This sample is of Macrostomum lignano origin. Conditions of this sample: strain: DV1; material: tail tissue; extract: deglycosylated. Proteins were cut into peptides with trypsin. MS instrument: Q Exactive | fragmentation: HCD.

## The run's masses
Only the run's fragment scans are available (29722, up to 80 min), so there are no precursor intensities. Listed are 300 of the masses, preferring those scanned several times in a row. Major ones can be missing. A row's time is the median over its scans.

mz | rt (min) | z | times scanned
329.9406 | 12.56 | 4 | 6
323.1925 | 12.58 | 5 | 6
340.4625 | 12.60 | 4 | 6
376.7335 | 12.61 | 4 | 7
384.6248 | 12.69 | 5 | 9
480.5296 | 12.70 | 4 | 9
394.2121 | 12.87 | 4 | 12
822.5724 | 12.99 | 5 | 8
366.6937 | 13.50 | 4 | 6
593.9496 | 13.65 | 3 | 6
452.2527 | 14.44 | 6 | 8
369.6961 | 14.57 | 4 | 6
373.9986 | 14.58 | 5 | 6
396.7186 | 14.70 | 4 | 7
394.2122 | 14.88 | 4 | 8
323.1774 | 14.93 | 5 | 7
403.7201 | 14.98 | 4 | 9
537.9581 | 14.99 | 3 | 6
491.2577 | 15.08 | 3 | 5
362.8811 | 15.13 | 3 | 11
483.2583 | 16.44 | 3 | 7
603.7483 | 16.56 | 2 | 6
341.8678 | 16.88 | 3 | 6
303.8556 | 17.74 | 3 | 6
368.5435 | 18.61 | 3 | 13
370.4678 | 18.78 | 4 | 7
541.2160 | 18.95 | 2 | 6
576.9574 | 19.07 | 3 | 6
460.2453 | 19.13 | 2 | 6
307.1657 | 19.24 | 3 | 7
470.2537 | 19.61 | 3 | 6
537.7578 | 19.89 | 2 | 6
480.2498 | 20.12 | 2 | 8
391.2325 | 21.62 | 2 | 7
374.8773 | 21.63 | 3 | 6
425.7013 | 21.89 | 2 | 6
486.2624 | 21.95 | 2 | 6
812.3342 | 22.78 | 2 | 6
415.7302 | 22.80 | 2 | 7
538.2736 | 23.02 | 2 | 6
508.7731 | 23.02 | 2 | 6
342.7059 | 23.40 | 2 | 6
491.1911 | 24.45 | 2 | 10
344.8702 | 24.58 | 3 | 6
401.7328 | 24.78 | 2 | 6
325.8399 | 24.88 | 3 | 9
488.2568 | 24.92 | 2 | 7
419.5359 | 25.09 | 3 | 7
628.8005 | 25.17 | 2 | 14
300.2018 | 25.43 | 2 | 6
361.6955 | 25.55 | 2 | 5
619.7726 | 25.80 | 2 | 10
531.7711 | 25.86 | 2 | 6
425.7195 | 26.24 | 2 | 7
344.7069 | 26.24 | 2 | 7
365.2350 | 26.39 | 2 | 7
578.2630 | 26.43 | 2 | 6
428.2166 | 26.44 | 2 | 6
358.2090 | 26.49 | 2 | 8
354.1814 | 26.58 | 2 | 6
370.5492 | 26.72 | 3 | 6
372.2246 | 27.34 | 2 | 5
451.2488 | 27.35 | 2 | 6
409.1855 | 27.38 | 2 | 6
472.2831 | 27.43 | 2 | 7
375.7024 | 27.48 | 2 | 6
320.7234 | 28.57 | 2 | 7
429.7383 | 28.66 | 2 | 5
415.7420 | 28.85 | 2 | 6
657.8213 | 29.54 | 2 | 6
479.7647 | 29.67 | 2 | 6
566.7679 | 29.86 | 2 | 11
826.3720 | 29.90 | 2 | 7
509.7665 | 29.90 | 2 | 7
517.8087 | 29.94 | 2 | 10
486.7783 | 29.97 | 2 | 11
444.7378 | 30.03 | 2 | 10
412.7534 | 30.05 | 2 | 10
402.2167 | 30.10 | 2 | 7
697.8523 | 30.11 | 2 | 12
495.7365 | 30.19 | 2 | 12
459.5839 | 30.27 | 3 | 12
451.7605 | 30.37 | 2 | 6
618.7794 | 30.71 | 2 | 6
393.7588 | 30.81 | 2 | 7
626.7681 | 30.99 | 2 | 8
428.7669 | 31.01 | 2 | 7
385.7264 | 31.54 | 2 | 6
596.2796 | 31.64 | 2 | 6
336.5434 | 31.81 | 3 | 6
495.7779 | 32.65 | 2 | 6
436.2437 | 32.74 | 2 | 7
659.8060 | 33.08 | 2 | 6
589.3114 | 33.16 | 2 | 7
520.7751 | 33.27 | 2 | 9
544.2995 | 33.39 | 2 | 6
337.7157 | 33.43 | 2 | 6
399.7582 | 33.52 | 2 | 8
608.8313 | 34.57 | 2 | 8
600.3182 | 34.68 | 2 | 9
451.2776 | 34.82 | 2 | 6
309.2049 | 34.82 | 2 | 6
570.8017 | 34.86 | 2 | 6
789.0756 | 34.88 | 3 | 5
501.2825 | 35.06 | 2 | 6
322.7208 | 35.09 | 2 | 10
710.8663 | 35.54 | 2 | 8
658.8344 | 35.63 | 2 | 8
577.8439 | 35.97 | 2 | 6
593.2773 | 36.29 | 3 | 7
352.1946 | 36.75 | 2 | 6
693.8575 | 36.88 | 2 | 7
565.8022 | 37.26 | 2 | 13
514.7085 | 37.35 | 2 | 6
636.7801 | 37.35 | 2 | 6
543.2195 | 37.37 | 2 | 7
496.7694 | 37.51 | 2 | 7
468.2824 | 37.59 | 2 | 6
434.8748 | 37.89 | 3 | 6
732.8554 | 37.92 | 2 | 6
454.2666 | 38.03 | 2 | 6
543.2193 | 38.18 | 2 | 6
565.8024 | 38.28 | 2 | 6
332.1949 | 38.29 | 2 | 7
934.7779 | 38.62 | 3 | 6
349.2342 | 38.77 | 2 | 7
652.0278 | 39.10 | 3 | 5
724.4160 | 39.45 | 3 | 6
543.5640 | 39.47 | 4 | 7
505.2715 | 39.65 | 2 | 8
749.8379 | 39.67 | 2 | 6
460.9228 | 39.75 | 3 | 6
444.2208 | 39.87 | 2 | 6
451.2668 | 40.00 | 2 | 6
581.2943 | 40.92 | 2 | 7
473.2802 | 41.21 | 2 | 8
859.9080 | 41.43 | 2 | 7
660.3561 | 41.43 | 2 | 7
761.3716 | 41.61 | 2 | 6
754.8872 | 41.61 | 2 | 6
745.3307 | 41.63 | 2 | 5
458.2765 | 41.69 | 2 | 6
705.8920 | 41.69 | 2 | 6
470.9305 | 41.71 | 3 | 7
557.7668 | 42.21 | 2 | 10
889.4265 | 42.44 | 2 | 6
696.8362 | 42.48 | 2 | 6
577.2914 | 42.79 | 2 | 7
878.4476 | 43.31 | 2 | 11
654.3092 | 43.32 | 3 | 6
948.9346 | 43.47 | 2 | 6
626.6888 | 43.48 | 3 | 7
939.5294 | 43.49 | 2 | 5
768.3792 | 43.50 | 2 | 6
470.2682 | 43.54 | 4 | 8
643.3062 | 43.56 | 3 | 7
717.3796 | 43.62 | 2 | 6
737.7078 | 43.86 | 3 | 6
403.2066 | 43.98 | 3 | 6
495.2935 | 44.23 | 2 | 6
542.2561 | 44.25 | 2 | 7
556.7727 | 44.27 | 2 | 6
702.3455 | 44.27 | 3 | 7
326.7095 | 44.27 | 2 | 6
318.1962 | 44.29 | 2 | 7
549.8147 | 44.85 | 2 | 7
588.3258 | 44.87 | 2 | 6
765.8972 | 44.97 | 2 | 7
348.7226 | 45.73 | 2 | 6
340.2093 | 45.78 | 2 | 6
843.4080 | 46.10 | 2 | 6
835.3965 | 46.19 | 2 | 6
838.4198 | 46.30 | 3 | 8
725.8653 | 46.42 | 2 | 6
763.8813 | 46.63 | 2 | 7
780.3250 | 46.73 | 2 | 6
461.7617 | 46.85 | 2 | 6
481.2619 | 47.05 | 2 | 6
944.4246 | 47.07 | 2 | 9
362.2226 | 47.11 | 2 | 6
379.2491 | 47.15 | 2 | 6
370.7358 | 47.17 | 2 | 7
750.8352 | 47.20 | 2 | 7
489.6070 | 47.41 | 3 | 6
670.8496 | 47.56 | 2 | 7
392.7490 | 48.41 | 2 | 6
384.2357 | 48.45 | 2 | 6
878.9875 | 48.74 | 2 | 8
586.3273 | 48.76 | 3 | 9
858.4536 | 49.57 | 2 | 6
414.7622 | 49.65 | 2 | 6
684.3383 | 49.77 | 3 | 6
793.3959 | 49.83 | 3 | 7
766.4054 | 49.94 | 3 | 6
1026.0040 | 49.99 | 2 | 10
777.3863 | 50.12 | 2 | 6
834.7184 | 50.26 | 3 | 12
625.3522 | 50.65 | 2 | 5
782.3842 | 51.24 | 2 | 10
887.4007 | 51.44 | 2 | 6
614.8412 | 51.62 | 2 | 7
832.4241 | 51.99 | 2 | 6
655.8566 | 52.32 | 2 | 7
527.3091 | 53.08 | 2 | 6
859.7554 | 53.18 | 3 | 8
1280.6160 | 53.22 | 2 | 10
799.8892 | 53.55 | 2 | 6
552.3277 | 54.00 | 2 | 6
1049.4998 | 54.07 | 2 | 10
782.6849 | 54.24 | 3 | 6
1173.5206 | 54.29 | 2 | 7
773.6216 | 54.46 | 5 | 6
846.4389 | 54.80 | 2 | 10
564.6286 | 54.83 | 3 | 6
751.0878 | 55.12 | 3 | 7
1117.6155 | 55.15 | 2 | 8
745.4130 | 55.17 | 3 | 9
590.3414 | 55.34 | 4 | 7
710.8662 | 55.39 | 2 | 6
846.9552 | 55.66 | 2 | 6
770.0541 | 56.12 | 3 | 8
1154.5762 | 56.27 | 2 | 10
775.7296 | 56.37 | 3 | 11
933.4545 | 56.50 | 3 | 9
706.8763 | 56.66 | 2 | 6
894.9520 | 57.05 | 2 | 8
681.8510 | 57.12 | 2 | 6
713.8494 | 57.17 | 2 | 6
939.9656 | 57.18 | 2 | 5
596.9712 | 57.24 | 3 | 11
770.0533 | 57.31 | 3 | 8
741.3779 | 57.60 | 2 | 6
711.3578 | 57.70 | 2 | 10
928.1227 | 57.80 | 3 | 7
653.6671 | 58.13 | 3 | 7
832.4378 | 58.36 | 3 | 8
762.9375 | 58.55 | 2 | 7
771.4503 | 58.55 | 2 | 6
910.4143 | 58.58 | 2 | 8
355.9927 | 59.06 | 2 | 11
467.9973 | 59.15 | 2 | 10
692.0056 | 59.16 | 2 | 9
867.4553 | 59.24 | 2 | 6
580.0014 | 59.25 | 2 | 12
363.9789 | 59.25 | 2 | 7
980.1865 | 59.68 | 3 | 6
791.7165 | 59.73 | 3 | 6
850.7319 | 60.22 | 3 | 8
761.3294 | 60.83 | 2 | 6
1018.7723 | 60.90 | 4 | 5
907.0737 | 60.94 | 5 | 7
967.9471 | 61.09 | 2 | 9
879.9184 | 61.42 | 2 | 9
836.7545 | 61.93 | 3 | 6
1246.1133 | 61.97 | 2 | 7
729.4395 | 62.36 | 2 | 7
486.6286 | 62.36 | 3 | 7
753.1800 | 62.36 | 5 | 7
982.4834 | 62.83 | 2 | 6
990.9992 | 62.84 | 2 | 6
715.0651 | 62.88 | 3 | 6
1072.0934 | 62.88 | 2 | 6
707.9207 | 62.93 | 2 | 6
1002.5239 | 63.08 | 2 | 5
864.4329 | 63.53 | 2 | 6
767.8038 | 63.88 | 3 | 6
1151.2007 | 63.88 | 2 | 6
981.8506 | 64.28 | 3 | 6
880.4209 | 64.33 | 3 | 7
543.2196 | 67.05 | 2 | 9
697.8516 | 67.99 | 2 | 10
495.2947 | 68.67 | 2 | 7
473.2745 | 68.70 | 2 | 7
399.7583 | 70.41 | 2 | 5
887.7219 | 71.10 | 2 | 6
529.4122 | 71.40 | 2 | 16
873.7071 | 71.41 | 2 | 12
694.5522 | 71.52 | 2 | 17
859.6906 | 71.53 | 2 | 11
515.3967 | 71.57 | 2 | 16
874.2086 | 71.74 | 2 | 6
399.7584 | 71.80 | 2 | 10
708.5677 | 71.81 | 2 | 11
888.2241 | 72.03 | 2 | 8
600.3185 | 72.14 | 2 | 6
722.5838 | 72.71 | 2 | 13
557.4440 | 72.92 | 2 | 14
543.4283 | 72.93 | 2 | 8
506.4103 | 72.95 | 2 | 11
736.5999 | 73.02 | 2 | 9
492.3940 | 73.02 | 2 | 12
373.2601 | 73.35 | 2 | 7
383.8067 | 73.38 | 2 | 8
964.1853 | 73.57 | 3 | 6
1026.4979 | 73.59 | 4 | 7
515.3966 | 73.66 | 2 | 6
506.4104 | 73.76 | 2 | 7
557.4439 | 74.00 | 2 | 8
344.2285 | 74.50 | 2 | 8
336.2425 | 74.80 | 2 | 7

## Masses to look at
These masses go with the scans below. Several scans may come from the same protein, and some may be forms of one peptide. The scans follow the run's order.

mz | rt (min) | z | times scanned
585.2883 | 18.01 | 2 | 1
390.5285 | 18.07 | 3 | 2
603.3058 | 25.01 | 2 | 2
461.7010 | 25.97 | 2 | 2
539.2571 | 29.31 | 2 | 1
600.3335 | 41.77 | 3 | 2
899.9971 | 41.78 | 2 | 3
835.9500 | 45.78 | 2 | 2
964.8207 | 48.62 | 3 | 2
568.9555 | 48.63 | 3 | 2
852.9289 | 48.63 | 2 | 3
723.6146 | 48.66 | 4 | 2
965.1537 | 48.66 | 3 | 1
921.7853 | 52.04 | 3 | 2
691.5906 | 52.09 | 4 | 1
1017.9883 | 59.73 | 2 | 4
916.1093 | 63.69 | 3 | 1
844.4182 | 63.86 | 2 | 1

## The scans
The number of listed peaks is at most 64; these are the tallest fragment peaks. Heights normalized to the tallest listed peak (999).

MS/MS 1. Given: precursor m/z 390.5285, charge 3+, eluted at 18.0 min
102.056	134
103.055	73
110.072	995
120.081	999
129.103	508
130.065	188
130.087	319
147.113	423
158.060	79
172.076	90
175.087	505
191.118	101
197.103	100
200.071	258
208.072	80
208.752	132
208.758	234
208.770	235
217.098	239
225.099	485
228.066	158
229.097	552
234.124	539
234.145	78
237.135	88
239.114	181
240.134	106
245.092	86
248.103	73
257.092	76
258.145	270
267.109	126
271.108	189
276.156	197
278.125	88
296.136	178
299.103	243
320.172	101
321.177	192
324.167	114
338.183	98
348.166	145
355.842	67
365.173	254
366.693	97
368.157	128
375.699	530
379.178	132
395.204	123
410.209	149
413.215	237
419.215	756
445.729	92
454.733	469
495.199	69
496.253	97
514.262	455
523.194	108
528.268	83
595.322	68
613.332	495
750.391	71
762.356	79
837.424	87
Proposed peptide: NFASHVTHEK (99%)
Marked peaks: 102.056 E immonium, 110.072 H immonium, 120.081 F immonium, 129.103 y1-18, 130.087 y1-17, 147.113 y1, 197.103 SH-28 internal, 225.099 SH internal, 234.124 a2, 237.135 HV internal, 239.114 TH internal, 245.092 b2-17, 258.145 y2-18, 267.109 HE internal, 276.156 y2, 278.125 ASH-18 internal, 296.136 ASH internal, 320.172 HVT-18 internal, 324.167 SHV internal, 338.183 HVT internal, 366.693 y6-18^2, 368.157 THE internal, 375.699 y6^2, 395.204 y3-18, 410.209 y7-18^2, 413.215 y3, 419.215 y7^2, 445.729 y8-18^2, 454.733 y8^2, 496.253 y4-18, 514.262 y4, 528.268 y9^2, 595.322 y5-18, 613.332 y5, 750.391 y6, 837.424 y7

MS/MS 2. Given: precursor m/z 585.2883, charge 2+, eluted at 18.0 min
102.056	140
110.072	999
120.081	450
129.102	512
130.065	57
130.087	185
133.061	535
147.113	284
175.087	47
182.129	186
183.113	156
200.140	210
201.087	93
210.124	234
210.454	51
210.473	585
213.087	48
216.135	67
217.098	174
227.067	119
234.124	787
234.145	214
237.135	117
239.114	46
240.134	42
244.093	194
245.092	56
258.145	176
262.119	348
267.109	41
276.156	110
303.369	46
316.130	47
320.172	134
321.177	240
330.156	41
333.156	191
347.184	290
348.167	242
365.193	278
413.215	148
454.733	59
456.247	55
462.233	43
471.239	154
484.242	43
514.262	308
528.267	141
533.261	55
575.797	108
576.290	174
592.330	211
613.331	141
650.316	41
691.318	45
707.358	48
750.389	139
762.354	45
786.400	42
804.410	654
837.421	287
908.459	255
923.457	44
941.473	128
Same neutral mass as scan 1, in a different charge state and at about the same time. Shared peaks include that scan's y2, y3, y4, y5, y6, y7, y8^2 and y9^2.
Proposed peptide: NFASHVTHEK (99%)
Marked peaks: 102.056 E immonium, 110.072 H immonium, 120.081 F immonium, 129.102 y1-18, 130.087 y1-17, 147.113 y1, 234.124 a2, 237.135 HV internal, 239.114 TH internal, 245.092 b2-17, 258.145 y2-18, 262.119 b2, 267.109 HE internal, 276.156 y2, 316.130 b3-17, 333.156 b3, 413.215 y3, 454.733 y8^2, 514.262 y4, 528.267 y9^2, 613.331 y5, 750.389 y6, 837.421 y7, 908.459 y8
Probable co-eluting peptide: QVHPDTGISSK (2+, m/z 584.80): 234.145 y2, 321.177 y3, 365.193 b3, 592.330 y6, 707.358 y7, 804.410 y8, 941.473 y9

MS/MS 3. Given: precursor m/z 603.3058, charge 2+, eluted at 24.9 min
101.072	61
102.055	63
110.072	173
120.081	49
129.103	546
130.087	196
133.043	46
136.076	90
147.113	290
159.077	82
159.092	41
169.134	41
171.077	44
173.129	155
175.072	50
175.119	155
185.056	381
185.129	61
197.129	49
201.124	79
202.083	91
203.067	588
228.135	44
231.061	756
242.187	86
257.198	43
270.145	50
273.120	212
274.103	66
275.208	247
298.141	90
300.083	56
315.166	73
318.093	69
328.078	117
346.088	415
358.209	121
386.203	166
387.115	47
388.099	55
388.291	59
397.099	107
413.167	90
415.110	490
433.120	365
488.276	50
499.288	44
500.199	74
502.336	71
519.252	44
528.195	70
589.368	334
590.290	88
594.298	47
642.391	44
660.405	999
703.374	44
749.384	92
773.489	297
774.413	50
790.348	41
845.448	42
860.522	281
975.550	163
Proposed peptide: DDDSIASNLKK (99%)
Marked peaks: 129.103 y1-18, 130.087 y1-17, 147.113 y1, 159.077 AS internal, 173.129 SI-28 internal, 185.129 IA internal, 201.124 SI internal, 202.083 SN internal, 203.067 a2, 228.135 NL internal, 231.061 b2, 242.187 LK internal, 257.198 y2-18, 273.120 ASN internal, 275.208 y2, 315.166 SNL internal, 318.093 a3, 328.078 b3-18, 346.088 b3, 386.203 IASN internal, 388.291 y3, 415.110 b4-18, 433.120 b4, 488.276 y9^2, 502.336 y4, 528.195 b5-18, 589.368 y5, 594.298 precursor-18^2, 642.391 y6-18, 660.405 y6, 773.489 y7, 860.522 y8, 975.550 y9

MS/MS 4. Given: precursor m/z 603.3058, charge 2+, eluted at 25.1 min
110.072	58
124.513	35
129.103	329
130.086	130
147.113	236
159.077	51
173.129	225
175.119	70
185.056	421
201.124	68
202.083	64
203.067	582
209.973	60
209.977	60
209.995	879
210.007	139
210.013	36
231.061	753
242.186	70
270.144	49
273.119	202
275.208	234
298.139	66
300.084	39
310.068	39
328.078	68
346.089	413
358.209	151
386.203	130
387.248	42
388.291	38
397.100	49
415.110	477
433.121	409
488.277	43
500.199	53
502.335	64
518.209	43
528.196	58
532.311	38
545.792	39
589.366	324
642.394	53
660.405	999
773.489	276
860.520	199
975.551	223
Same precursor as scan 3 and at about the same time. Recurring here: that scan's y3, y4, y5, y6, y7, y8, y9 and y9^2.
Proposed peptide: DDDSIASNLKK (99%)
Marked peaks: 129.103 y1-18, 130.086 y1-17, 147.113 y1, 159.077 AS internal, 173.129 SI-28 internal, 201.124 SI internal, 202.083 SN internal, 203.067 a2, 231.061 b2, 242.186 LK internal, 273.119 ASN internal, 275.208 y2, 328.078 b3-18, 346.089 b3, 386.203 IASN internal, 387.248 y7^2, 388.291 y3, 415.110 b4-18, 433.121 b4, 488.277 y9^2, 502.335 y4, 528.196 b5-18, 545.792 y10^2, 589.366 y5, 642.394 y6-18, 660.405 y6, 773.489 y7, 860.520 y8, 975.551 y9

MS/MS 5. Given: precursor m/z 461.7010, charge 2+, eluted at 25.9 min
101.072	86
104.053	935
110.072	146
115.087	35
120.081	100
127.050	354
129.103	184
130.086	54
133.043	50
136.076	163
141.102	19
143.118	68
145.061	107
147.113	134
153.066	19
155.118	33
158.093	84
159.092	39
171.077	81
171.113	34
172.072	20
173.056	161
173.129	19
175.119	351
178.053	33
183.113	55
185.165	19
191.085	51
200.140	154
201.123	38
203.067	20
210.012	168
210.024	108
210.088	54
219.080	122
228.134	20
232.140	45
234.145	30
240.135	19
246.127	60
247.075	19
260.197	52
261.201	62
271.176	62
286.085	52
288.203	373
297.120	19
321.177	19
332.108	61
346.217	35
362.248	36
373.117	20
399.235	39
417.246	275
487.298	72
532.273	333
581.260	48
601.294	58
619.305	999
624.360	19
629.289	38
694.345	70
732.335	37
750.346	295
Proposed peptide: GDMSDELR (99%)
Marked peaks: 104.053 M immonium, 145.061 a2, 158.093 y1-17, 173.056 b2, 175.119 y1, 191.085 MS-28 internal, 203.067 SD internal, 219.080 MS internal, 247.075 DM internal, 271.176 y2-17, 286.085 b3-18, 288.203 y2, 332.108 SDE internal, 373.117 b4-18, 399.235 y3-18, 417.246 y3, 532.273 y4, 601.294 y5-18, 619.305 y5, 732.335 y6-18, 750.346 y6

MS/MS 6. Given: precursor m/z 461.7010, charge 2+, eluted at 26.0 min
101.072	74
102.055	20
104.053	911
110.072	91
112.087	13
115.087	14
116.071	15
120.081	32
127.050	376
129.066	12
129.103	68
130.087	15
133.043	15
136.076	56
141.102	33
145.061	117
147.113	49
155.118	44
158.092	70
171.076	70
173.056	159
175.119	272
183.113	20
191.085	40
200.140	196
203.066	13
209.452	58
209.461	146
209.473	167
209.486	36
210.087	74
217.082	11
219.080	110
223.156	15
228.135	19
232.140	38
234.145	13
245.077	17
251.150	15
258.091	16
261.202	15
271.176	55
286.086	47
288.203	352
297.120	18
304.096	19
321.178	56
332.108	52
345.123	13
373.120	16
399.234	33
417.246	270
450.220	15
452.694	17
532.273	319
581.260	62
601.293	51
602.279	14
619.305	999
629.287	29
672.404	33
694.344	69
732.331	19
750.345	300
The same precursor as scan 5 and at about the same time. Shared peaks include scan 5's b2, y1, y2, y3, y4, y5 and y6.
Proposed peptide: GDMSDELR (99%)
Marked peaks: 102.055 E immonium, 104.053 M immonium, 112.087 R-17 immonium, 145.061 a2, 158.092 y1-17, 173.056 b2, 175.119 y1, 191.085 MS-28 internal, 203.066 SD internal, 217.082 DE-28 internal, 219.080 MS internal, 245.077 DE internal, 271.176 y2-17, 286.086 b3-18, 288.203 y2, 304.096 b3, 332.108 SDE internal, 373.120 b4-18, 399.234 y3-18, 417.246 y3, 452.694 precursor-18^2, 532.273 y4, 601.293 y5-18, 602.279 y5-17, 619.305 y5, 732.331 y6-18, 750.345 y6

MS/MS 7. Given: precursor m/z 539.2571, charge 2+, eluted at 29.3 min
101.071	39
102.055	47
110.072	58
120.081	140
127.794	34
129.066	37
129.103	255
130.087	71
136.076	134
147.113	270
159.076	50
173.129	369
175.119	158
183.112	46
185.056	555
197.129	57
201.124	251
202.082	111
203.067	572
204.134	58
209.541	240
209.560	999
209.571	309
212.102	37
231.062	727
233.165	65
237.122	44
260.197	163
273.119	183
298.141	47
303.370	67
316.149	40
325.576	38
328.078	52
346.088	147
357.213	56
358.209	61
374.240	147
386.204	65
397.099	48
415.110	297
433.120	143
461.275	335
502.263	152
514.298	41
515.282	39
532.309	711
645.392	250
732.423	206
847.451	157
Against scan 3, the neutral mass is about 128.10 Da lighter. The peaks in common include that scan's b2, b3, b4 and y1. Moved by the same mass: scan 3's y3 to 260.197 (y2 here), y4 to 374.240 (y3 here), y5 to 461.275 (y4 here), y6 to 532.309 (y5 here), y7 to 645.392 (y6 here).
Proposed peptide: DDDSIASNLK (99%)
Marked peaks: 129.103 y1-18, 130.087 y1-17, 147.113 y1, 159.076 AS internal, 173.129 SI-28 internal, 183.112 SI-18 internal, 201.124 SI internal, 202.082 SN internal, 203.067 a2, 231.062 b2, 260.197 y2, 273.119 ASN internal, 298.141 DSI-18 internal, 316.149 DSI internal, 328.078 b3-18, 346.088 b3, 357.213 y3-17, 374.240 y3, 386.204 IASN internal, 415.110 b4-18, 433.120 b4, 461.275 y4, 514.298 y5-18, 515.282 y5-17, 532.309 y5, 645.392 y6, 732.423 y7, 847.451 y8

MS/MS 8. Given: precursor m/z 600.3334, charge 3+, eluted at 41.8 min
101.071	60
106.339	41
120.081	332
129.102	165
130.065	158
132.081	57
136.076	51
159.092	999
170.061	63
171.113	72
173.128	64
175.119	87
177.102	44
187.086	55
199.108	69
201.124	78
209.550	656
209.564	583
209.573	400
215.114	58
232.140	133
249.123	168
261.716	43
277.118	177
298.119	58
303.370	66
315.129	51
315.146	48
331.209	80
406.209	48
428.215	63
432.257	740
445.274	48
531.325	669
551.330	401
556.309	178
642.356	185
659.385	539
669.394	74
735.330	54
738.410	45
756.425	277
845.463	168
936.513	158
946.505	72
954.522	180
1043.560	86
Proposed peptide: KLDAQLSPTWQVTVGR (99%)
Marked peaks: 101.071 Q immonium, 159.092 W immonium, 171.113 PT-28 internal, 173.128 LS-28 internal, 175.119 y1, 199.108 PT internal, 201.124 LS internal, 215.114 y2-17, 232.140 y2, 315.129 DAQ internal, 315.146 WQ internal, 331.209 y3, 428.215 LDAQ internal, 432.257 y4, 531.325 y5, 556.309 b5, 642.356 y6-17, 659.385 y6, 669.394 b6, 738.410 b7-18, 756.425 b7, 845.463 y7, 936.513 b9-18, 946.505 y8, 954.522 b9, 1043.560 y9

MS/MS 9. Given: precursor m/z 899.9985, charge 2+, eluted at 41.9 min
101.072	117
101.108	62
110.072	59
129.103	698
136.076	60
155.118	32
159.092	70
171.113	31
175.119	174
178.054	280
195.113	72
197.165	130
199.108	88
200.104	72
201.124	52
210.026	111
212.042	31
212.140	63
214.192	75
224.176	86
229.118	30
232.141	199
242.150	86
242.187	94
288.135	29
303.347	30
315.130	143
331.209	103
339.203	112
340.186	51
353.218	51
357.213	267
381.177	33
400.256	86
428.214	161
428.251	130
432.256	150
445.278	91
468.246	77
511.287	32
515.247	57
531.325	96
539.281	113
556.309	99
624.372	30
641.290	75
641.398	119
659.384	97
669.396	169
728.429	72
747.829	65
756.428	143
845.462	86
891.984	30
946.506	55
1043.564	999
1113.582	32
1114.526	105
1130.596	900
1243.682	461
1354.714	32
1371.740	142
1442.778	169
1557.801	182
The same neutral mass as scan 8, at another charge and at about the same time. Recurring here: scan 8's y2, y3, y4, y5, y6, y7, y8 and y9.
Proposed peptide: KLDAQLSPTWQVTVGR (99%)
Marked peaks: 101.072 Q immonium, 101.108 a1, 159.092 W immonium, 171.113 PT-28 internal, 175.119 y1, 199.108 PT internal, 200.104 AQ internal, 201.124 LS internal, 214.192 a2, 224.176 b2-18, 229.118 LD internal, 232.141 y2, 242.150 QL internal, 242.187 b2, 288.135 TW internal, 315.130 DAQ internal, 331.209 y3, 339.203 b3-18, 340.186 b3-17, 357.213 b3, 400.256 a4, 428.214 LDAQ internal, 428.251 b4, 432.256 y4, 531.325 y5, 539.281 b5-17, 556.309 b5, 641.398 a6, 659.384 y6, 669.396 b6, 728.429 a7, 756.428 b7, 845.462 y7, 946.506 y8, 1043.564 y9, 1130.596 y10, 1243.682 y11, 1354.714 y12-17, 1371.740 y12, 1442.778 y13, 1557.801 y14

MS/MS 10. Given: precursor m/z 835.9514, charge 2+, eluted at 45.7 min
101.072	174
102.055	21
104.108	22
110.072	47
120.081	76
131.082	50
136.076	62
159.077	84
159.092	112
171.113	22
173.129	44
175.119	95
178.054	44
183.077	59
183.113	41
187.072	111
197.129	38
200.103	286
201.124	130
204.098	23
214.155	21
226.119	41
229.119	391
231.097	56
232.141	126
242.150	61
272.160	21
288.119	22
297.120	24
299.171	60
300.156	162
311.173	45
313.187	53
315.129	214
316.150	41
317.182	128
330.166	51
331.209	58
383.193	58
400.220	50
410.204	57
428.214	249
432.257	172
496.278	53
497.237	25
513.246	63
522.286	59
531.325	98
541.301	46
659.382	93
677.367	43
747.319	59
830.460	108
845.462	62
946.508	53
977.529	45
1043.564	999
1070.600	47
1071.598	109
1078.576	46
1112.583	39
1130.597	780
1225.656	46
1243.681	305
Relative to scan 8, the neutral mass is about 128.09 Da lighter. Recurring here: that scan's y2, y3, y4, y5, y6, y7, y8 and y9. Moved by the same mass: that scan's b5 to 428.214 (b4 here), b6 to 541.301 (b5 here).
Proposed peptide: LDAQLSPTWQVTVGR (99%)
Marked peaks: 101.072 Q immonium, 159.077 DA-28 internal, 159.092 W immonium, 175.119 y1, 187.072 DA internal, 200.103 AQ internal, 201.124 a2, 214.155 QL-28 internal, 229.119 b2, 232.141 y2, 242.150 QL internal, 272.160 a3, 300.156 b3, 313.187 AQL internal, 315.129 DAQ internal, 331.209 y3, 400.220 a4, 410.204 b4-18, 428.214 b4, 432.257 y4, 513.246 PTWQ internal, 522.286 y9^2, 531.325 y5, 541.301 b5, 659.382 y6, 677.367 y12-18^2, 845.462 y7, 946.508 y8, 1043.564 y9, 1112.583 y10-18, 1130.597 y10, 1243.681 y11

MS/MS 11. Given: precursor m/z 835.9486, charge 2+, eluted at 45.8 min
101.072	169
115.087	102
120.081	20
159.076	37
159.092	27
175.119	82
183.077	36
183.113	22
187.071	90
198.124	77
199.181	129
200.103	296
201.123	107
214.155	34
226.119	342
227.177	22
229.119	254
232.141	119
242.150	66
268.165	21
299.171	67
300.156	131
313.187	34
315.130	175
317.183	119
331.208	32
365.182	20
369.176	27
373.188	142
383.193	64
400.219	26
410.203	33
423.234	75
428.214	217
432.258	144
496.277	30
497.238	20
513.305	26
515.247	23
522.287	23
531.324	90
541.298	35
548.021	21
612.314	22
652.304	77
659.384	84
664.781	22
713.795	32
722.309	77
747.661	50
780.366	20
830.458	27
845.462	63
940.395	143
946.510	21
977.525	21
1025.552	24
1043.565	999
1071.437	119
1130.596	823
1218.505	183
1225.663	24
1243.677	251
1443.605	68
Same precursor as scan 10 and at about the same time. Shared peaks include that scan's y5, y6, y7, y8, y9, y9^2, y10 and y11.
Proposed peptide: LDAQLSPTWQVTVGR (99%)
Marked peaks: 101.072 Q immonium, 159.076 DA-28 internal, 159.092 W immonium, 175.119 y1, 187.071 DA internal, 200.103 AQ internal, 201.123 a2, 214.155 QL-28 internal, 229.119 b2, 232.141 y2, 242.150 QL internal, 300.156 b3, 313.187 AQL internal, 315.130 DAQ internal, 331.208 y3, 400.219 a4, 410.203 b4-18, 423.234 y7^2, 428.214 b4, 432.258 y4, 513.305 a5, 522.287 y9^2, 531.324 y5, 541.298 b5, 612.314 PTWQV internal, 659.384 y6, 845.462 y7, 946.510 y8, 1025.552 y9-18, 1043.565 y9, 1130.596 y10, 1225.663 y11-18, 1243.677 y11
Probable co-eluting peptide: IIPQFMC[+57.0215]QGGDFTR (2+, m/z 835.40): 227.177 b2, 652.304 y6, 780.366 y7, 940.395 y8, 1071.437 y9, 1218.505 y10, 1443.605 y12

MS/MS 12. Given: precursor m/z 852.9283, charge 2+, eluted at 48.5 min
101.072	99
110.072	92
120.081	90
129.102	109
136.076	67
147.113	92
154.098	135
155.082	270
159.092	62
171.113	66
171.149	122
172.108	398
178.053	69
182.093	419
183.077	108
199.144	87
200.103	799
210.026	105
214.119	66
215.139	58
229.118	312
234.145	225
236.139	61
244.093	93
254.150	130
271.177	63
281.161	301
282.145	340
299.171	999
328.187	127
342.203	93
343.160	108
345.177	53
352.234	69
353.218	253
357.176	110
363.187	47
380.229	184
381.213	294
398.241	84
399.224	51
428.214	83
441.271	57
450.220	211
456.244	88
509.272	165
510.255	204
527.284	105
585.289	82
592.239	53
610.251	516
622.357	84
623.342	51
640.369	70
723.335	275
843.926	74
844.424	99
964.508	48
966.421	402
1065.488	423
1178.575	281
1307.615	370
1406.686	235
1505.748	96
Proposed peptide: QAVVEIVNEIC[+57.0215]SESK (99%)
Marked peaks: 101.072 a1, 129.102 y1-18, 147.113 y1, 171.113 AV internal, 171.149 VV-28 internal, 172.108 a2, 182.093 b2-18, 183.077 b2-17, 199.144 VV internal, 200.103 b2, 214.119 VN internal, 229.118 VE internal, 234.145 y2, 244.093 NE internal, 271.177 a3, 281.161 b3-18, 282.145 b3-17, 299.171 b3, 328.187 VVE internal, 342.203 VEI internal, 343.160 VNE internal, 345.177 y3-18, 357.176 NEI internal, 363.187 y3, 380.229 b4-18, 381.213 b4-17, 398.241 b4, 399.224 AVVE internal, 441.271 VVEI internal, 450.220 y4, 456.244 EIVN internal, 509.272 b5-18, 510.255 b5-17, 527.284 b5, 592.239 y5-18, 610.251 y5, 622.357 b6-18, 623.342 b6-17, 640.369 b6, 723.335 y6, 843.926 precursor-18^2, 844.424 precursor-18^2 13C, 964.508 b9-18, 966.421 y8, 1065.488 y9, 1178.575 y10, 1307.615 y11, 1406.686 y12, 1505.748 y13

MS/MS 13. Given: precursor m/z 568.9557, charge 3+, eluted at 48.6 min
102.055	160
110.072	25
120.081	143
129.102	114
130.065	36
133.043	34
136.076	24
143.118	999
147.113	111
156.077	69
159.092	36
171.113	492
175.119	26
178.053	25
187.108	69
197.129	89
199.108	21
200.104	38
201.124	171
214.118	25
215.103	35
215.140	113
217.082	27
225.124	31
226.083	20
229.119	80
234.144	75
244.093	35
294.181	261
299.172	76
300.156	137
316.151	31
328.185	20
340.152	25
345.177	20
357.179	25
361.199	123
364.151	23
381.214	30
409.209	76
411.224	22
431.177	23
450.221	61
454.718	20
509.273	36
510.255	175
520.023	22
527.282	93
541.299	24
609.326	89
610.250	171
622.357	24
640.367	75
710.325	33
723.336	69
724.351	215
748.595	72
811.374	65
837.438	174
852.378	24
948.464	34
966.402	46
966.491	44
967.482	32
The same neutral mass as scan 12, in a different charge state and at about the same time. Recurring here: that scan's b3, b5, b6, y1, y2, y4, y5 and y6.
Proposed peptide: QAVVEIVNEIC[+57.0215]SESK (99%)
Marked peaks: 102.055 E immonium, 129.102 y1-18, 133.043 C(cam) immonium, 147.113 y1, 200.104 b2, 234.144 y2, 299.172 b3, 328.185 VVE internal, 345.177 y3-18, 357.179 NEI internal, 381.214 b4-17, 450.221 y4, 509.273 b5-18, 510.255 b5-17, 527.282 b5, 610.250 y5, 622.357 b6-18, 640.367 b6, 723.336 y6, 852.378 y7

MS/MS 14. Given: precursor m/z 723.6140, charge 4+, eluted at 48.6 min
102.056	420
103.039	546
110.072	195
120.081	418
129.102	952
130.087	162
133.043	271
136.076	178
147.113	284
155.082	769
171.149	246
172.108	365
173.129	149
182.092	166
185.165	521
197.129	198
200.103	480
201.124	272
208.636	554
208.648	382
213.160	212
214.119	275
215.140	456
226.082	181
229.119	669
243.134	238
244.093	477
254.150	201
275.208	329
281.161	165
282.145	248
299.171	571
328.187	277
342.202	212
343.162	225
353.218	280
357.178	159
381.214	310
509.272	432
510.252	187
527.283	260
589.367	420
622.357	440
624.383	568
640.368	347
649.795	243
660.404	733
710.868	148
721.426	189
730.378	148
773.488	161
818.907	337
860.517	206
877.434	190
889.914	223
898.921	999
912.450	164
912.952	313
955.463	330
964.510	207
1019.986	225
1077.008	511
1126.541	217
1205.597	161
Relative to scan 13, this peptide measures about 1186.58 Da heavier. Shared peaks include scan 13's b2, b3, b5, b6 and y1.
Proposed peptide: QAVVEIVNEIC[+57.0215]SESKDDDSIASNLKK (99%)
Marked peaks: 102.056 E immonium, 129.102 y1-18, 130.087 y1-17, 133.043 C(cam) immonium, 147.113 y1, 172.108 a2, 173.129 SI-28 internal, 182.092 b2-18, 185.165 IV-28 internal, 197.129 y5^3, 200.103 b2, 201.124 SI internal, 213.160 IV internal, 214.119 VN internal, 215.140 EI-28 internal, 226.082 NE-18 internal, 229.119 VE internal, 243.134 EI internal, 244.093 NE internal, 275.208 y2, 281.161 b3-18, 282.145 b3-17, 299.171 b3, 328.187 VVE internal, 342.202 VEI internal, 343.162 VNE internal, 357.178 NEI internal, 381.214 b4-17, 509.272 b5-18, 510.252 b5-17, 527.283 b5, 589.367 y5, 622.357 b6-18, 640.368 b6, 660.404 y6, 710.868 y13^2, 721.426 b7-18, 773.488 y7, 818.907 y15^2, 860.517 y8, 889.914 y16-18^2, 898.921 y16^2, 955.463 y17^2, 964.510 b9-18, 1019.986 y18^2, 1077.008 y19^2, 1126.541 y20^2, 1205.597 y11

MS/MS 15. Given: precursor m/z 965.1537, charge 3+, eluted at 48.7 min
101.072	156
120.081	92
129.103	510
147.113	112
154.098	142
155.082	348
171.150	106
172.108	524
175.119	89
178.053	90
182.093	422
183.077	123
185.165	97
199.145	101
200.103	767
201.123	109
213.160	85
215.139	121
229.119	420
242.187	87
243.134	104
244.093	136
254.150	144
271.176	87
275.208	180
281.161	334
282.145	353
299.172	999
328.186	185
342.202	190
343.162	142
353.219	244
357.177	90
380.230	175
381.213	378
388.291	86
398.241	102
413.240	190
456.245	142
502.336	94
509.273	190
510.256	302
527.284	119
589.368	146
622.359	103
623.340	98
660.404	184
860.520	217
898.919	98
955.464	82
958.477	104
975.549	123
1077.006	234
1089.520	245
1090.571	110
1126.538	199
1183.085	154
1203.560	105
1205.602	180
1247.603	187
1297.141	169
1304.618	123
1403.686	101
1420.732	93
Proposed peptide: QAVVEIVNEIC[+57.0215]SESKDDDSIASNLKK isolated at M+2 (99%)
Marked peaks: 101.072 a1, 129.103 y1-18, 147.113 y1, 171.150 VV-28 internal, 172.108 a2, 182.093 b2-18, 183.077 b2-17, 185.165 IV-28 internal, 199.145 VV internal, 200.103 b2, 201.123 SI internal, 213.160 IV internal, 215.139 EI-28 internal, 229.119 VE internal, 242.187 LK internal, 243.134 EI internal, 244.093 NE internal, 271.176 a3, 275.208 y2, 281.161 b3-18, 282.145 b3-17, 299.172 b3, 328.186 VVE internal, 342.202 VEI internal, 343.162 VNE internal, 357.177 NEI internal, 380.230 b4-18, 381.213 b4-17, 388.291 y3, 398.241 b4, 456.245 EIVN internal, 502.336 y4, 509.273 b5-18, 510.256 b5-17, 527.284 b5, 589.368 y5, 622.359 b6-18, 623.340 b6-17, 660.404 y6, 860.520 y8, 898.919 y16^2, 955.464 y17^2, 958.477 precursor-18^3, 975.549 y9, 1077.006 y19^2, 1090.571 y10, 1126.538 y20^2, 1183.085 y21^2, 1205.602 y11, 1247.603 y22^2, 1297.141 y23^2, 1420.732 y13

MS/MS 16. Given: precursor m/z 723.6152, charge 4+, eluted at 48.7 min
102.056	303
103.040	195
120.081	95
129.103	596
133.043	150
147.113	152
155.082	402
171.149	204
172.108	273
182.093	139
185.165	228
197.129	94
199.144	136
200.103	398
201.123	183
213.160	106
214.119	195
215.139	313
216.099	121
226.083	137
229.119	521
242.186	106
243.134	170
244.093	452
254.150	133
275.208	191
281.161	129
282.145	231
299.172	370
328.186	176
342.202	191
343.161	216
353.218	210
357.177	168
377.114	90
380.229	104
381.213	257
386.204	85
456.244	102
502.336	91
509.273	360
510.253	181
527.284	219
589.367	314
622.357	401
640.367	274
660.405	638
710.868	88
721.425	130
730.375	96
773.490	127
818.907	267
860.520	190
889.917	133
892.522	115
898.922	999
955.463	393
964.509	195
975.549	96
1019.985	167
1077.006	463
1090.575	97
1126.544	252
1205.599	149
Same precursor as scan 14 and at about the same time. Recurring here: scan 14's y11, y13^2, y15^2, y16^2, y17^2, y18^2, y19^2 and y20^2.
Proposed peptide: QAVVEIVNEIC[+57.0215]SESKDDDSIASNLKK (99%)
Marked peaks: 102.056 E immonium, 129.103 y1-18, 133.043 C(cam) immonium, 147.113 y1, 171.149 VV-28 internal, 172.108 a2, 182.093 b2-18, 185.165 IV-28 internal, 197.129 y5^3, 199.144 VV internal, 200.103 b2, 201.123 SI internal, 213.160 IV internal, 214.119 VN internal, 215.139 EI-28 internal, 216.099 NE-28 internal, 226.083 NE-18 internal, 229.119 VE internal, 242.186 LK internal, 243.134 EI internal, 244.093 NE internal, 275.208 y2, 281.161 b3-18, 282.145 b3-17, 299.172 b3, 328.186 VVE internal, 342.202 VEI internal, 343.161 VNE internal, 357.177 NEI internal, 377.114 C[+57.0215]SE internal, 380.229 b4-18, 381.213 b4-17, 386.204 IASN internal, 456.244 EIVN internal, 502.336 y4, 509.273 b5-18, 510.253 b5-17, 527.284 b5, 589.367 y5, 622.357 b6-18, 640.367 b6, 660.405 y6, 710.868 y13^2, 721.425 b7-18, 773.490 y7, 818.907 y15^2, 860.520 y8, 889.917 y16-18^2, 898.922 y16^2, 955.463 y17^2, 964.509 b9-18, 975.549 y9, 1019.985 y18^2, 1077.006 y19^2, 1090.575 y10, 1126.544 y20^2, 1205.599 y11

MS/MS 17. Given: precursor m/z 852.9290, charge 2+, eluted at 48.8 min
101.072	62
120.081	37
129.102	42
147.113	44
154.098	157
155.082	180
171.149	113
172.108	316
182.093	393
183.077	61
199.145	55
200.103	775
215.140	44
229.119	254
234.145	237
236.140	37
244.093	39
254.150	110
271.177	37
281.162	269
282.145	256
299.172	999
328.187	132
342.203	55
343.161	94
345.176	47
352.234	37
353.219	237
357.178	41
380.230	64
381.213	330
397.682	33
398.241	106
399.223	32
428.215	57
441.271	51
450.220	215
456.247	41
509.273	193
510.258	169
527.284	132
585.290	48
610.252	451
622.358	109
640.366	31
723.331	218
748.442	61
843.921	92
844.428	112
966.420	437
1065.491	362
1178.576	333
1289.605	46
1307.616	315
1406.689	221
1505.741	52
Same precursor as scan 12 and at about the same time. Shared peaks include scan 12's y5, y6, y8, y9, y10, y11, y12 and y13.
Proposed peptide: QAVVEIVNEIC[+57.0215]SESK (99%)
Marked peaks: 101.072 a1, 129.102 y1-18, 147.113 y1, 171.149 VV-28 internal, 172.108 a2, 182.093 b2-18, 183.077 b2-17, 199.145 VV internal, 200.103 b2, 229.119 VE internal, 234.145 y2, 244.093 NE internal, 271.177 a3, 281.162 b3-18, 282.145 b3-17, 299.172 b3, 328.187 VVE internal, 342.203 VEI internal, 343.161 VNE internal, 345.176 y3-18, 357.178 NEI internal, 380.230 b4-18, 381.213 b4-17, 398.241 b4, 399.223 AVVE internal, 441.271 VVEI internal, 450.220 y4, 456.247 EIVN internal, 509.273 b5-18, 510.258 b5-17, 527.284 b5, 610.252 y5, 622.358 b6-18, 640.366 b6, 723.331 y6, 843.921 precursor-18^2, 844.428 precursor-18^2 13C, 966.420 y8, 1065.491 y9, 1178.576 y10, 1289.605 y11-18, 1307.616 y11, 1406.689 y12, 1505.741 y13

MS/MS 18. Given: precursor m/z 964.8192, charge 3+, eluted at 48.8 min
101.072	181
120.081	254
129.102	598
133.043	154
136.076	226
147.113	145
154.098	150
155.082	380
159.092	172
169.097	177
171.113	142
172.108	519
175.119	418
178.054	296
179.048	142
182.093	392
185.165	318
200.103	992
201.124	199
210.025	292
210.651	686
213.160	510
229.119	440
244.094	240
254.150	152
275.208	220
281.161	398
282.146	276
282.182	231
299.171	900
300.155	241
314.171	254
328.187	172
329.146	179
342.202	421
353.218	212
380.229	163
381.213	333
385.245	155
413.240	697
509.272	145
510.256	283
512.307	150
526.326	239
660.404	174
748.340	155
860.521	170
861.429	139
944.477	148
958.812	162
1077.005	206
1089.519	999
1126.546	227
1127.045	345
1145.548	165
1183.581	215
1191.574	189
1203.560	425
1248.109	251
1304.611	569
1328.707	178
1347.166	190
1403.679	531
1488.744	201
Proposed peptide: QAVVEIVNEIC[+57.0215]SESKDDDSIASNLKK isolated at M+1 (90%)
Marked peaks: 101.072 a1, 129.102 y1-18, 133.043 C(cam) immonium, 147.113 y1, 172.108 a2, 182.093 b2-18, 200.103 b2, 275.208 y2, 281.161 b3-18, 282.146 b3-17, 299.171 b3, 328.187 VVE internal, 342.202 VEI internal, 380.229 b4-18, 381.213 b4-17, 509.272 b5-18, 510.256 b5-17, 660.404 y6, 860.521 y8, 958.812 precursor-17^3, 1077.005 y19^2, 1126.546 y20^2, 1127.045 y20^2 13C

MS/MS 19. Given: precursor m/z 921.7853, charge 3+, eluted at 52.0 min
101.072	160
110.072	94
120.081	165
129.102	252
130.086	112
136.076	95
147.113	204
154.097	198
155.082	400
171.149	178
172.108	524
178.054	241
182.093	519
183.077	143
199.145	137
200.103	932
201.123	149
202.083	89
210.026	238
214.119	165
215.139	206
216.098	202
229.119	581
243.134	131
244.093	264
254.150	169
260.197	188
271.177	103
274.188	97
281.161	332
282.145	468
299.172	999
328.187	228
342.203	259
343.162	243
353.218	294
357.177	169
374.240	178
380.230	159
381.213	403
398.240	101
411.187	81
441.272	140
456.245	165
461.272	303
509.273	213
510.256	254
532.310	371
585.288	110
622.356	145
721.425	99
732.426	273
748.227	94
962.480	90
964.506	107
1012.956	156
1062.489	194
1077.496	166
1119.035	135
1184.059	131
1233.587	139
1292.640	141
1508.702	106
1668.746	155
Compared with scan 14, this peptide measures about 128.09 Da lighter. The peaks in common include scan 14's b2, b3 and y1. Shifted by that mass, divided by the ion's charge: scan 14's y5 to 461.272 (y4 here), y6 to 532.310 (y5 here), y8 to 732.426 (y7 here), y19^2 to 1012.956 (y18^2 here), y20^2 to 1062.489 (y19^2 here).
Proposed peptide: QAVVEIVNEIC[+57.0215]SESKDDDSIASNLK (99%)
Marked peaks: 101.072 a1, 129.102 y1-18, 130.086 y1-17, 147.113 y1, 171.149 VV-28 internal, 172.108 a2, 182.093 b2-18, 183.077 b2-17, 199.145 VV internal, 200.103 b2, 201.123 SI internal, 202.083 SN internal, 214.119 VN internal, 215.139 EI-28 internal, 216.098 NE-28 internal, 229.119 VE internal, 243.134 EI internal, 244.093 NE internal, 260.197 y2, 271.177 a3, 281.161 b3-18, 282.145 b3-17, 299.172 b3, 328.187 VVE internal, 342.203 VEI internal, 343.162 VNE internal, 357.177 NEI internal, 374.240 y3, 380.230 b4-18, 381.213 b4-17, 398.240 b4, 441.272 VVEI internal, 456.245 EIVN internal, 461.272 y4, 509.273 b5-18, 510.256 b5-17, 532.310 y5, 622.356 b6-18, 721.425 b7-18, 732.426 y7, 962.480 y9, 964.506 b9-18, 1012.956 y18^2, 1062.489 y19^2, 1119.035 y20^2, 1292.640 y12, 1508.702 y14, 1668.746 y15

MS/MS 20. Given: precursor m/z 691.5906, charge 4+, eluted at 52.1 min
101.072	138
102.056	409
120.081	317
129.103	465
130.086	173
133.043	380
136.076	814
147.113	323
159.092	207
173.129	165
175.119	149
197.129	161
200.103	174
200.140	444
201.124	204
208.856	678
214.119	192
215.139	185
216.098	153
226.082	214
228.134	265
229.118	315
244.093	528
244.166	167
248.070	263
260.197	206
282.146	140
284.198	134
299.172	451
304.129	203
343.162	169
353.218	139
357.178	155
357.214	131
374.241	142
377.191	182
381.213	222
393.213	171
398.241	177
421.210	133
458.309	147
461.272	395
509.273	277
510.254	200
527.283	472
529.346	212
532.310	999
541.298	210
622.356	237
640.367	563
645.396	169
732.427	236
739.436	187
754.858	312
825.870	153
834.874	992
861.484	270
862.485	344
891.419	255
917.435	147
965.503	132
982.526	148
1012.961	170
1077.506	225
The same neutral mass as scan 19, in a different charge state and at about the same time. Recurring here: scan 19's b4, y1, y2, y3, y4, y5, y7 and y18^2.
Proposed peptide: QAVVEIVNEIC[+57.0215]SESKDDDSIASNLK (99%)
Marked peaks: 101.072 a1, 102.056 E immonium, 129.103 y1-18, 130.086 y1-17, 133.043 C(cam) immonium, 147.113 y1, 173.129 SI-28 internal, 200.103 b2, 200.140 NL-28 internal, 201.124 SI internal, 214.119 VN internal, 216.098 NE-28 internal, 226.082 NE-18 internal, 228.134 NL internal, 229.118 VE internal, 244.093 NE internal, 248.070 C[+57.0215]S internal, 260.197 y2, 282.146 b3-17, 299.172 b3, 343.162 VNE internal, 357.178 NEI internal, 357.214 y3-17, 374.241 y3, 381.213 b4-17, 398.241 b4, 461.272 y4, 509.273 b5-18, 510.254 b5-17, 527.283 b5, 532.310 y5, 622.356 b6-18, 640.367 b6, 645.396 y6, 732.427 y7, 739.436 b7, 754.858 y14^2, 825.870 y15-18^2, 834.874 y15^2, 891.419 y16^2, 965.503 b9-17, 982.526 b9, 1012.961 y18^2, 1077.506 y10

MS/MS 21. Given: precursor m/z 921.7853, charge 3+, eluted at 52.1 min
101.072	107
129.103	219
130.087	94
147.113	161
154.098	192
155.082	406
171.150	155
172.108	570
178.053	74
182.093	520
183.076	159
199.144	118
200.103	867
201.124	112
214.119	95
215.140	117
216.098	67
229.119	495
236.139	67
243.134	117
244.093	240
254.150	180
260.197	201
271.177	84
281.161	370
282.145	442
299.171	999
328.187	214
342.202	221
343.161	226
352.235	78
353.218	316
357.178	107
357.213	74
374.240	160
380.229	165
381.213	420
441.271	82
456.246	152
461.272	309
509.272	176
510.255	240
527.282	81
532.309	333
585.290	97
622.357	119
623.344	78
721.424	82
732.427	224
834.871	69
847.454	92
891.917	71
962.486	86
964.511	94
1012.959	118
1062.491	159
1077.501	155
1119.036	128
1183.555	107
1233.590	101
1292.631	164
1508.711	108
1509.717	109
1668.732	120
The same precursor as scan 19 and at about the same time. The peaks in common include scan 19's y7, y9, y12, y14, y15, y18^2, y19^2 and y20^2.
Proposed peptide: QAVVEIVNEIC[+57.0215]SESKDDDSIASNLK (99%)
Marked peaks: 101.072 a1, 129.103 y1-18, 130.087 y1-17, 147.113 y1, 171.150 VV-28 internal, 172.108 a2, 182.093 b2-18, 183.076 b2-17, 199.144 VV internal, 200.103 b2, 201.124 SI internal, 214.119 VN internal, 215.140 EI-28 internal, 216.098 NE-28 internal, 229.119 VE internal, 243.134 EI internal, 244.093 NE internal, 260.197 y2, 271.177 a3, 281.161 b3-18, 282.145 b3-17, 299.171 b3, 328.187 VVE internal, 342.202 VEI internal, 343.161 VNE internal, 357.178 NEI internal, 357.213 y3-17, 374.240 y3, 380.229 b4-18, 381.213 b4-17, 441.271 VVEI internal, 456.246 EIVN internal, 461.272 y4, 509.272 b5-18, 510.255 b5-17, 527.282 b5, 532.309 y5, 622.357 b6-18, 623.344 b6-17, 721.424 b7-18, 732.427 y7, 834.871 y15^2, 847.454 y8, 962.486 y9, 964.511 b9-18, 1012.959 y18^2, 1062.491 y19^2, 1077.501 y10, 1119.036 y20^2, 1183.555 y21^2, 1292.631 y12, 1508.711 y14, 1509.717 y14 13C, 1668.732 y15

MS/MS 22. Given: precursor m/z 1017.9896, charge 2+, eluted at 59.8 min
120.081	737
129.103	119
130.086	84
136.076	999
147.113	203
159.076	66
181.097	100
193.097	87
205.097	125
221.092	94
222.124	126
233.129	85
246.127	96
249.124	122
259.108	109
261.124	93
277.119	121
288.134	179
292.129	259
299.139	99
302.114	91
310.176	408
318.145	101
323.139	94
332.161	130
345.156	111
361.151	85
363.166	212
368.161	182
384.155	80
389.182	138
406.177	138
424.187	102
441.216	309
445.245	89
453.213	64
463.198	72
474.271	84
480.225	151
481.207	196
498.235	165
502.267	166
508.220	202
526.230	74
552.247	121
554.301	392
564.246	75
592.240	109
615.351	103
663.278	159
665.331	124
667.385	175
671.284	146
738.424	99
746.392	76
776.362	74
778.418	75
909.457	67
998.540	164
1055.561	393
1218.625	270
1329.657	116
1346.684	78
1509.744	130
Proposed peptide: GTFGYYQYGPYAILMYK (99%)
Marked peaks: 120.081 F immonium, 129.103 y1-18, 130.086 y1-17, 136.076 Y immonium, 147.113 y1, 159.076 b2, 193.097 GY-28 internal, 205.097 FG internal, 221.092 GY internal, 233.129 PY-28 internal, 249.124 TF internal, 261.124 PY internal, 288.134 b3-18, 292.129 YQ internal, 310.176 y2, 318.145 YGP internal, 332.161 PYA internal, 345.156 b4-18, 363.166 b4, 368.161 FGY internal, 384.155 GYY internal, 389.182 GPYA internal, 424.187 y3-17, 441.216 y3, 445.245 PYAI internal, 481.207 YGPY internal, 498.235 a5, 508.220 b5-18, 526.230 b5, 554.301 y4, 665.331 y11-17^2, 667.385 y5, 671.284 b6-18, 738.424 y6, 998.540 y8, 1055.561 y9, 1218.625 y10, 1329.657 y11-17, 1346.684 y11, 1509.744 y12

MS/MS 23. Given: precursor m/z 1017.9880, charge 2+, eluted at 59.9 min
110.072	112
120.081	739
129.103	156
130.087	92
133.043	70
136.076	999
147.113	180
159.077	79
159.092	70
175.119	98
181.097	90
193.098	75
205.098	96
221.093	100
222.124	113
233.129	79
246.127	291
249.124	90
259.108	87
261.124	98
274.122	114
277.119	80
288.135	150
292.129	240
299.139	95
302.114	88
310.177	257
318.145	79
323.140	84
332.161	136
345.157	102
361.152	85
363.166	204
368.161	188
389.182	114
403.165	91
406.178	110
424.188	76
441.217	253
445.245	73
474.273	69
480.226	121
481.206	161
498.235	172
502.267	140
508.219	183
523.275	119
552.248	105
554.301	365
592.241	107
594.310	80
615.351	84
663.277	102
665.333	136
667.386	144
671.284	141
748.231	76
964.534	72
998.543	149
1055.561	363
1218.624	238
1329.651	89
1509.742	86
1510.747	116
The same precursor as scan 22 and at about the same time. The peaks in common include scan 22's y2, y3, y4, y5, y8, y9, y10 and y12.
Proposed peptide: GTFGYYQYGPYAILMYK (99%)
Marked peaks: 120.081 F immonium, 129.103 y1-18, 130.087 y1-17, 136.076 Y immonium, 147.113 y1, 159.077 b2, 193.098 GY-28 internal, 205.098 FG internal, 221.093 GY internal, 233.129 PY-28 internal, 249.124 TF internal, 261.124 PY internal, 288.135 b3-18, 292.129 YQ internal, 310.177 y2, 318.145 YGP internal, 332.161 PYA internal, 345.157 b4-18, 363.166 b4, 368.161 FGY internal, 389.182 GPYA internal, 424.188 y3-17, 441.217 y3, 445.245 PYAI internal, 481.206 YGPY internal, 508.219 b5-18, 554.301 y4, 665.333 y11-17^2, 667.386 y5, 671.284 b6-18, 998.543 y8, 1055.561 y9, 1218.624 y10, 1329.651 y11-17, 1509.742 y12, 1510.747 y12 13C

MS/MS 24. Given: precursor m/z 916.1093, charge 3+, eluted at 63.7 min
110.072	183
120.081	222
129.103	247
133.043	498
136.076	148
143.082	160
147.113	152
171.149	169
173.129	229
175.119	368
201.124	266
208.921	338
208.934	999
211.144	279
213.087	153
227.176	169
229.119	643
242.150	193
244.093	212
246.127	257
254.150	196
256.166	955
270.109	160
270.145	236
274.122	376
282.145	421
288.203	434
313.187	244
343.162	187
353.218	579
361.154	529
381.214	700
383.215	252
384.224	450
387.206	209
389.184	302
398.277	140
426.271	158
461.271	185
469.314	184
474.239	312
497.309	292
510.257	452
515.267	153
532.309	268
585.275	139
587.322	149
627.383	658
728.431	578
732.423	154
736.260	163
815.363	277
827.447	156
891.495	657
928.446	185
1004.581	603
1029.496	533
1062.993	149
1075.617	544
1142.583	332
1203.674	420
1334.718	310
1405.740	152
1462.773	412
Relative to scan 20, this peptide measures about 17.03 Da lighter. Recurring here: that scan's y1, y4, y5 and y7. Moved by the same mass: that scan's b3 to 282.145, b4 to 381.214, b5 to 510.257.
Proposed peptide: [-17.0265]-QAVVEIVNEIC[+57.0215]SESKDDDSIASNLK (90%)
Marked peaks: 129.103 y1-18, 133.043 C(cam) immonium, 147.113 y1, 254.150 a3, 282.145 b3, 353.218 a4, 381.214 b4, 461.271 y4, 510.257 b5, 532.309 y5, 627.383 y6-18, 732.423 y7
Probable co-eluting peptide: SLC[+57.0215]LLLGPDFC[+57.0215]TDIITLETSDHAR (3+, m/z 916.45): 175.119 y1, 201.124 b2, 361.154 b3, 383.215 y3, 474.239 b4, 585.275 y5, 587.322 b5, 815.363 y7, 928.446 y8, 1029.496 y9, 1142.583 y10

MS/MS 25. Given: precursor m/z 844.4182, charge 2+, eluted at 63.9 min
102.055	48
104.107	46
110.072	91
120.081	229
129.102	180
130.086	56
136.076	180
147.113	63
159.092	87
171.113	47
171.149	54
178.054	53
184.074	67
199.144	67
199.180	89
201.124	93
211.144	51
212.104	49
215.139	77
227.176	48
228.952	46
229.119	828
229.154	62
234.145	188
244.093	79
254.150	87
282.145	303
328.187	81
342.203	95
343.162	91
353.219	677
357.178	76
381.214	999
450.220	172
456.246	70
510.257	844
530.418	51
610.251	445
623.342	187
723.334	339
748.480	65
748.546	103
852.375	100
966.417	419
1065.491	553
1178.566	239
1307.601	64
Relative to scan 12, the neutral mass is about 17.02 Da lighter. Recurring here: scan 12's y2, y4, y5, y6, y8, y9, y10 and y11. Moved by the same mass: scan 12's b3 to 282.145, b4 to 381.214, b5 to 510.257, b6 to 623.342.
Proposed peptide: [-17.0265]-QAVVEIVNEIC[+57.0215]SESK (99%)
Marked peaks: 102.055 E immonium, 129.102 y1-18, 130.086 y1-17, 147.113 y1, 171.113 AV internal, 171.149 VV-28 internal, 199.144 VV internal, 201.124 VE-28 internal, 229.119 VE internal, 234.145 y2, 244.093 NE internal, 254.150 a3, 282.145 b3, 328.187 VVE internal, 342.203 VEI internal, 343.162 VNE internal, 353.219 a4, 357.178 NEI internal, 381.214 b4, 450.220 y4, 456.246 EIVN internal, 510.257 b5, 610.251 y5, 623.342 b6, 723.334 y6, 852.375 y7, 966.417 y8, 1065.491 y9, 1178.566 y10, 1307.601 y11

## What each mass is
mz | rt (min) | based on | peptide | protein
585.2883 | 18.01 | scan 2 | NFASHVTHEK | Dynein light chain (A0A1I8FXY0)
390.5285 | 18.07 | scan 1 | NFASHVTHEK | Dynein light chain (A0A1I8FXY0)
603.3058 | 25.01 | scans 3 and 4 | DDDSIASNLKK | Dynein light chain (A0A1I8FXY0)
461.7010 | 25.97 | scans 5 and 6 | GDMSDELR | Dynein light chain (A0A1I8FXY0)
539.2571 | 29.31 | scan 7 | DDDSIASNLK | Dynein light chain (A0A1I8FXY0)
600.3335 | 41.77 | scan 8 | KLDAQLSPTWQVTVGR | Dynein light chain (A0A1I8FXY0)
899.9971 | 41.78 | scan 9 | KLDAQLSPTWQVTVGR | Dynein light chain (A0A1I8FXY0)
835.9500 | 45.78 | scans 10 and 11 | LDAQLSPTWQVTVGR | Dynein light chain (A0A1I8FXY0)
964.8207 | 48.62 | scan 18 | QAVVEIVNEIC[+57.0215]SESKDDDSIASNLKK isolated at M+1 | Dynein light chain (A0A1I8FXY0)
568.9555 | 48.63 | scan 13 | QAVVEIVNEIC[+57.0215]SESK | Dynein light chain (A0A1I8FXY0)
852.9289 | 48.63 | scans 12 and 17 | QAVVEIVNEIC[+57.0215]SESK | Dynein light chain (A0A1I8FXY0)
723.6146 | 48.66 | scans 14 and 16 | QAVVEIVNEIC[+57.0215]SESKDDDSIASNLKK | Dynein light chain (A0A1I8FXY0)
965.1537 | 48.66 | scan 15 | QAVVEIVNEIC[+57.0215]SESKDDDSIASNLKK isolated at M+2 | Dynein light chain (A0A1I8FXY0)
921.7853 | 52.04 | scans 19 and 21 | QAVVEIVNEIC[+57.0215]SESKDDDSIASNLK | Dynein light chain (A0A1I8FXY0)
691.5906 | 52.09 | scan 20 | QAVVEIVNEIC[+57.0215]SESKDDDSIASNLK | Dynein light chain (A0A1I8FXY0)
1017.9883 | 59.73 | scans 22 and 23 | GTFGYYQYGPYAILMYK | Dynein light chain (A0A1I8FXY0)
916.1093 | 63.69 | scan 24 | [-17.0265]-QAVVEIVNEIC[+57.0215]SESKDDDSIASNLK | Dynein light chain (A0A1I8FXY0)
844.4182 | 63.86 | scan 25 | [-17.0265]-QAVVEIVNEIC[+57.0215]SESK | Dynein light chain (A0A1I8FXY0)

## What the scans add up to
- Scans 1, 2, 3, 4, 5, 6, 7, 8, 9, 10, 11, 12, 13, 14, 15, 16, 17, 18, 19, 20, 21, 22, 23, 24 and 25: 10 peptides of Dynein light chain (A0A1I8FXY0). These scans cover residues 77-153 of its 156 residues.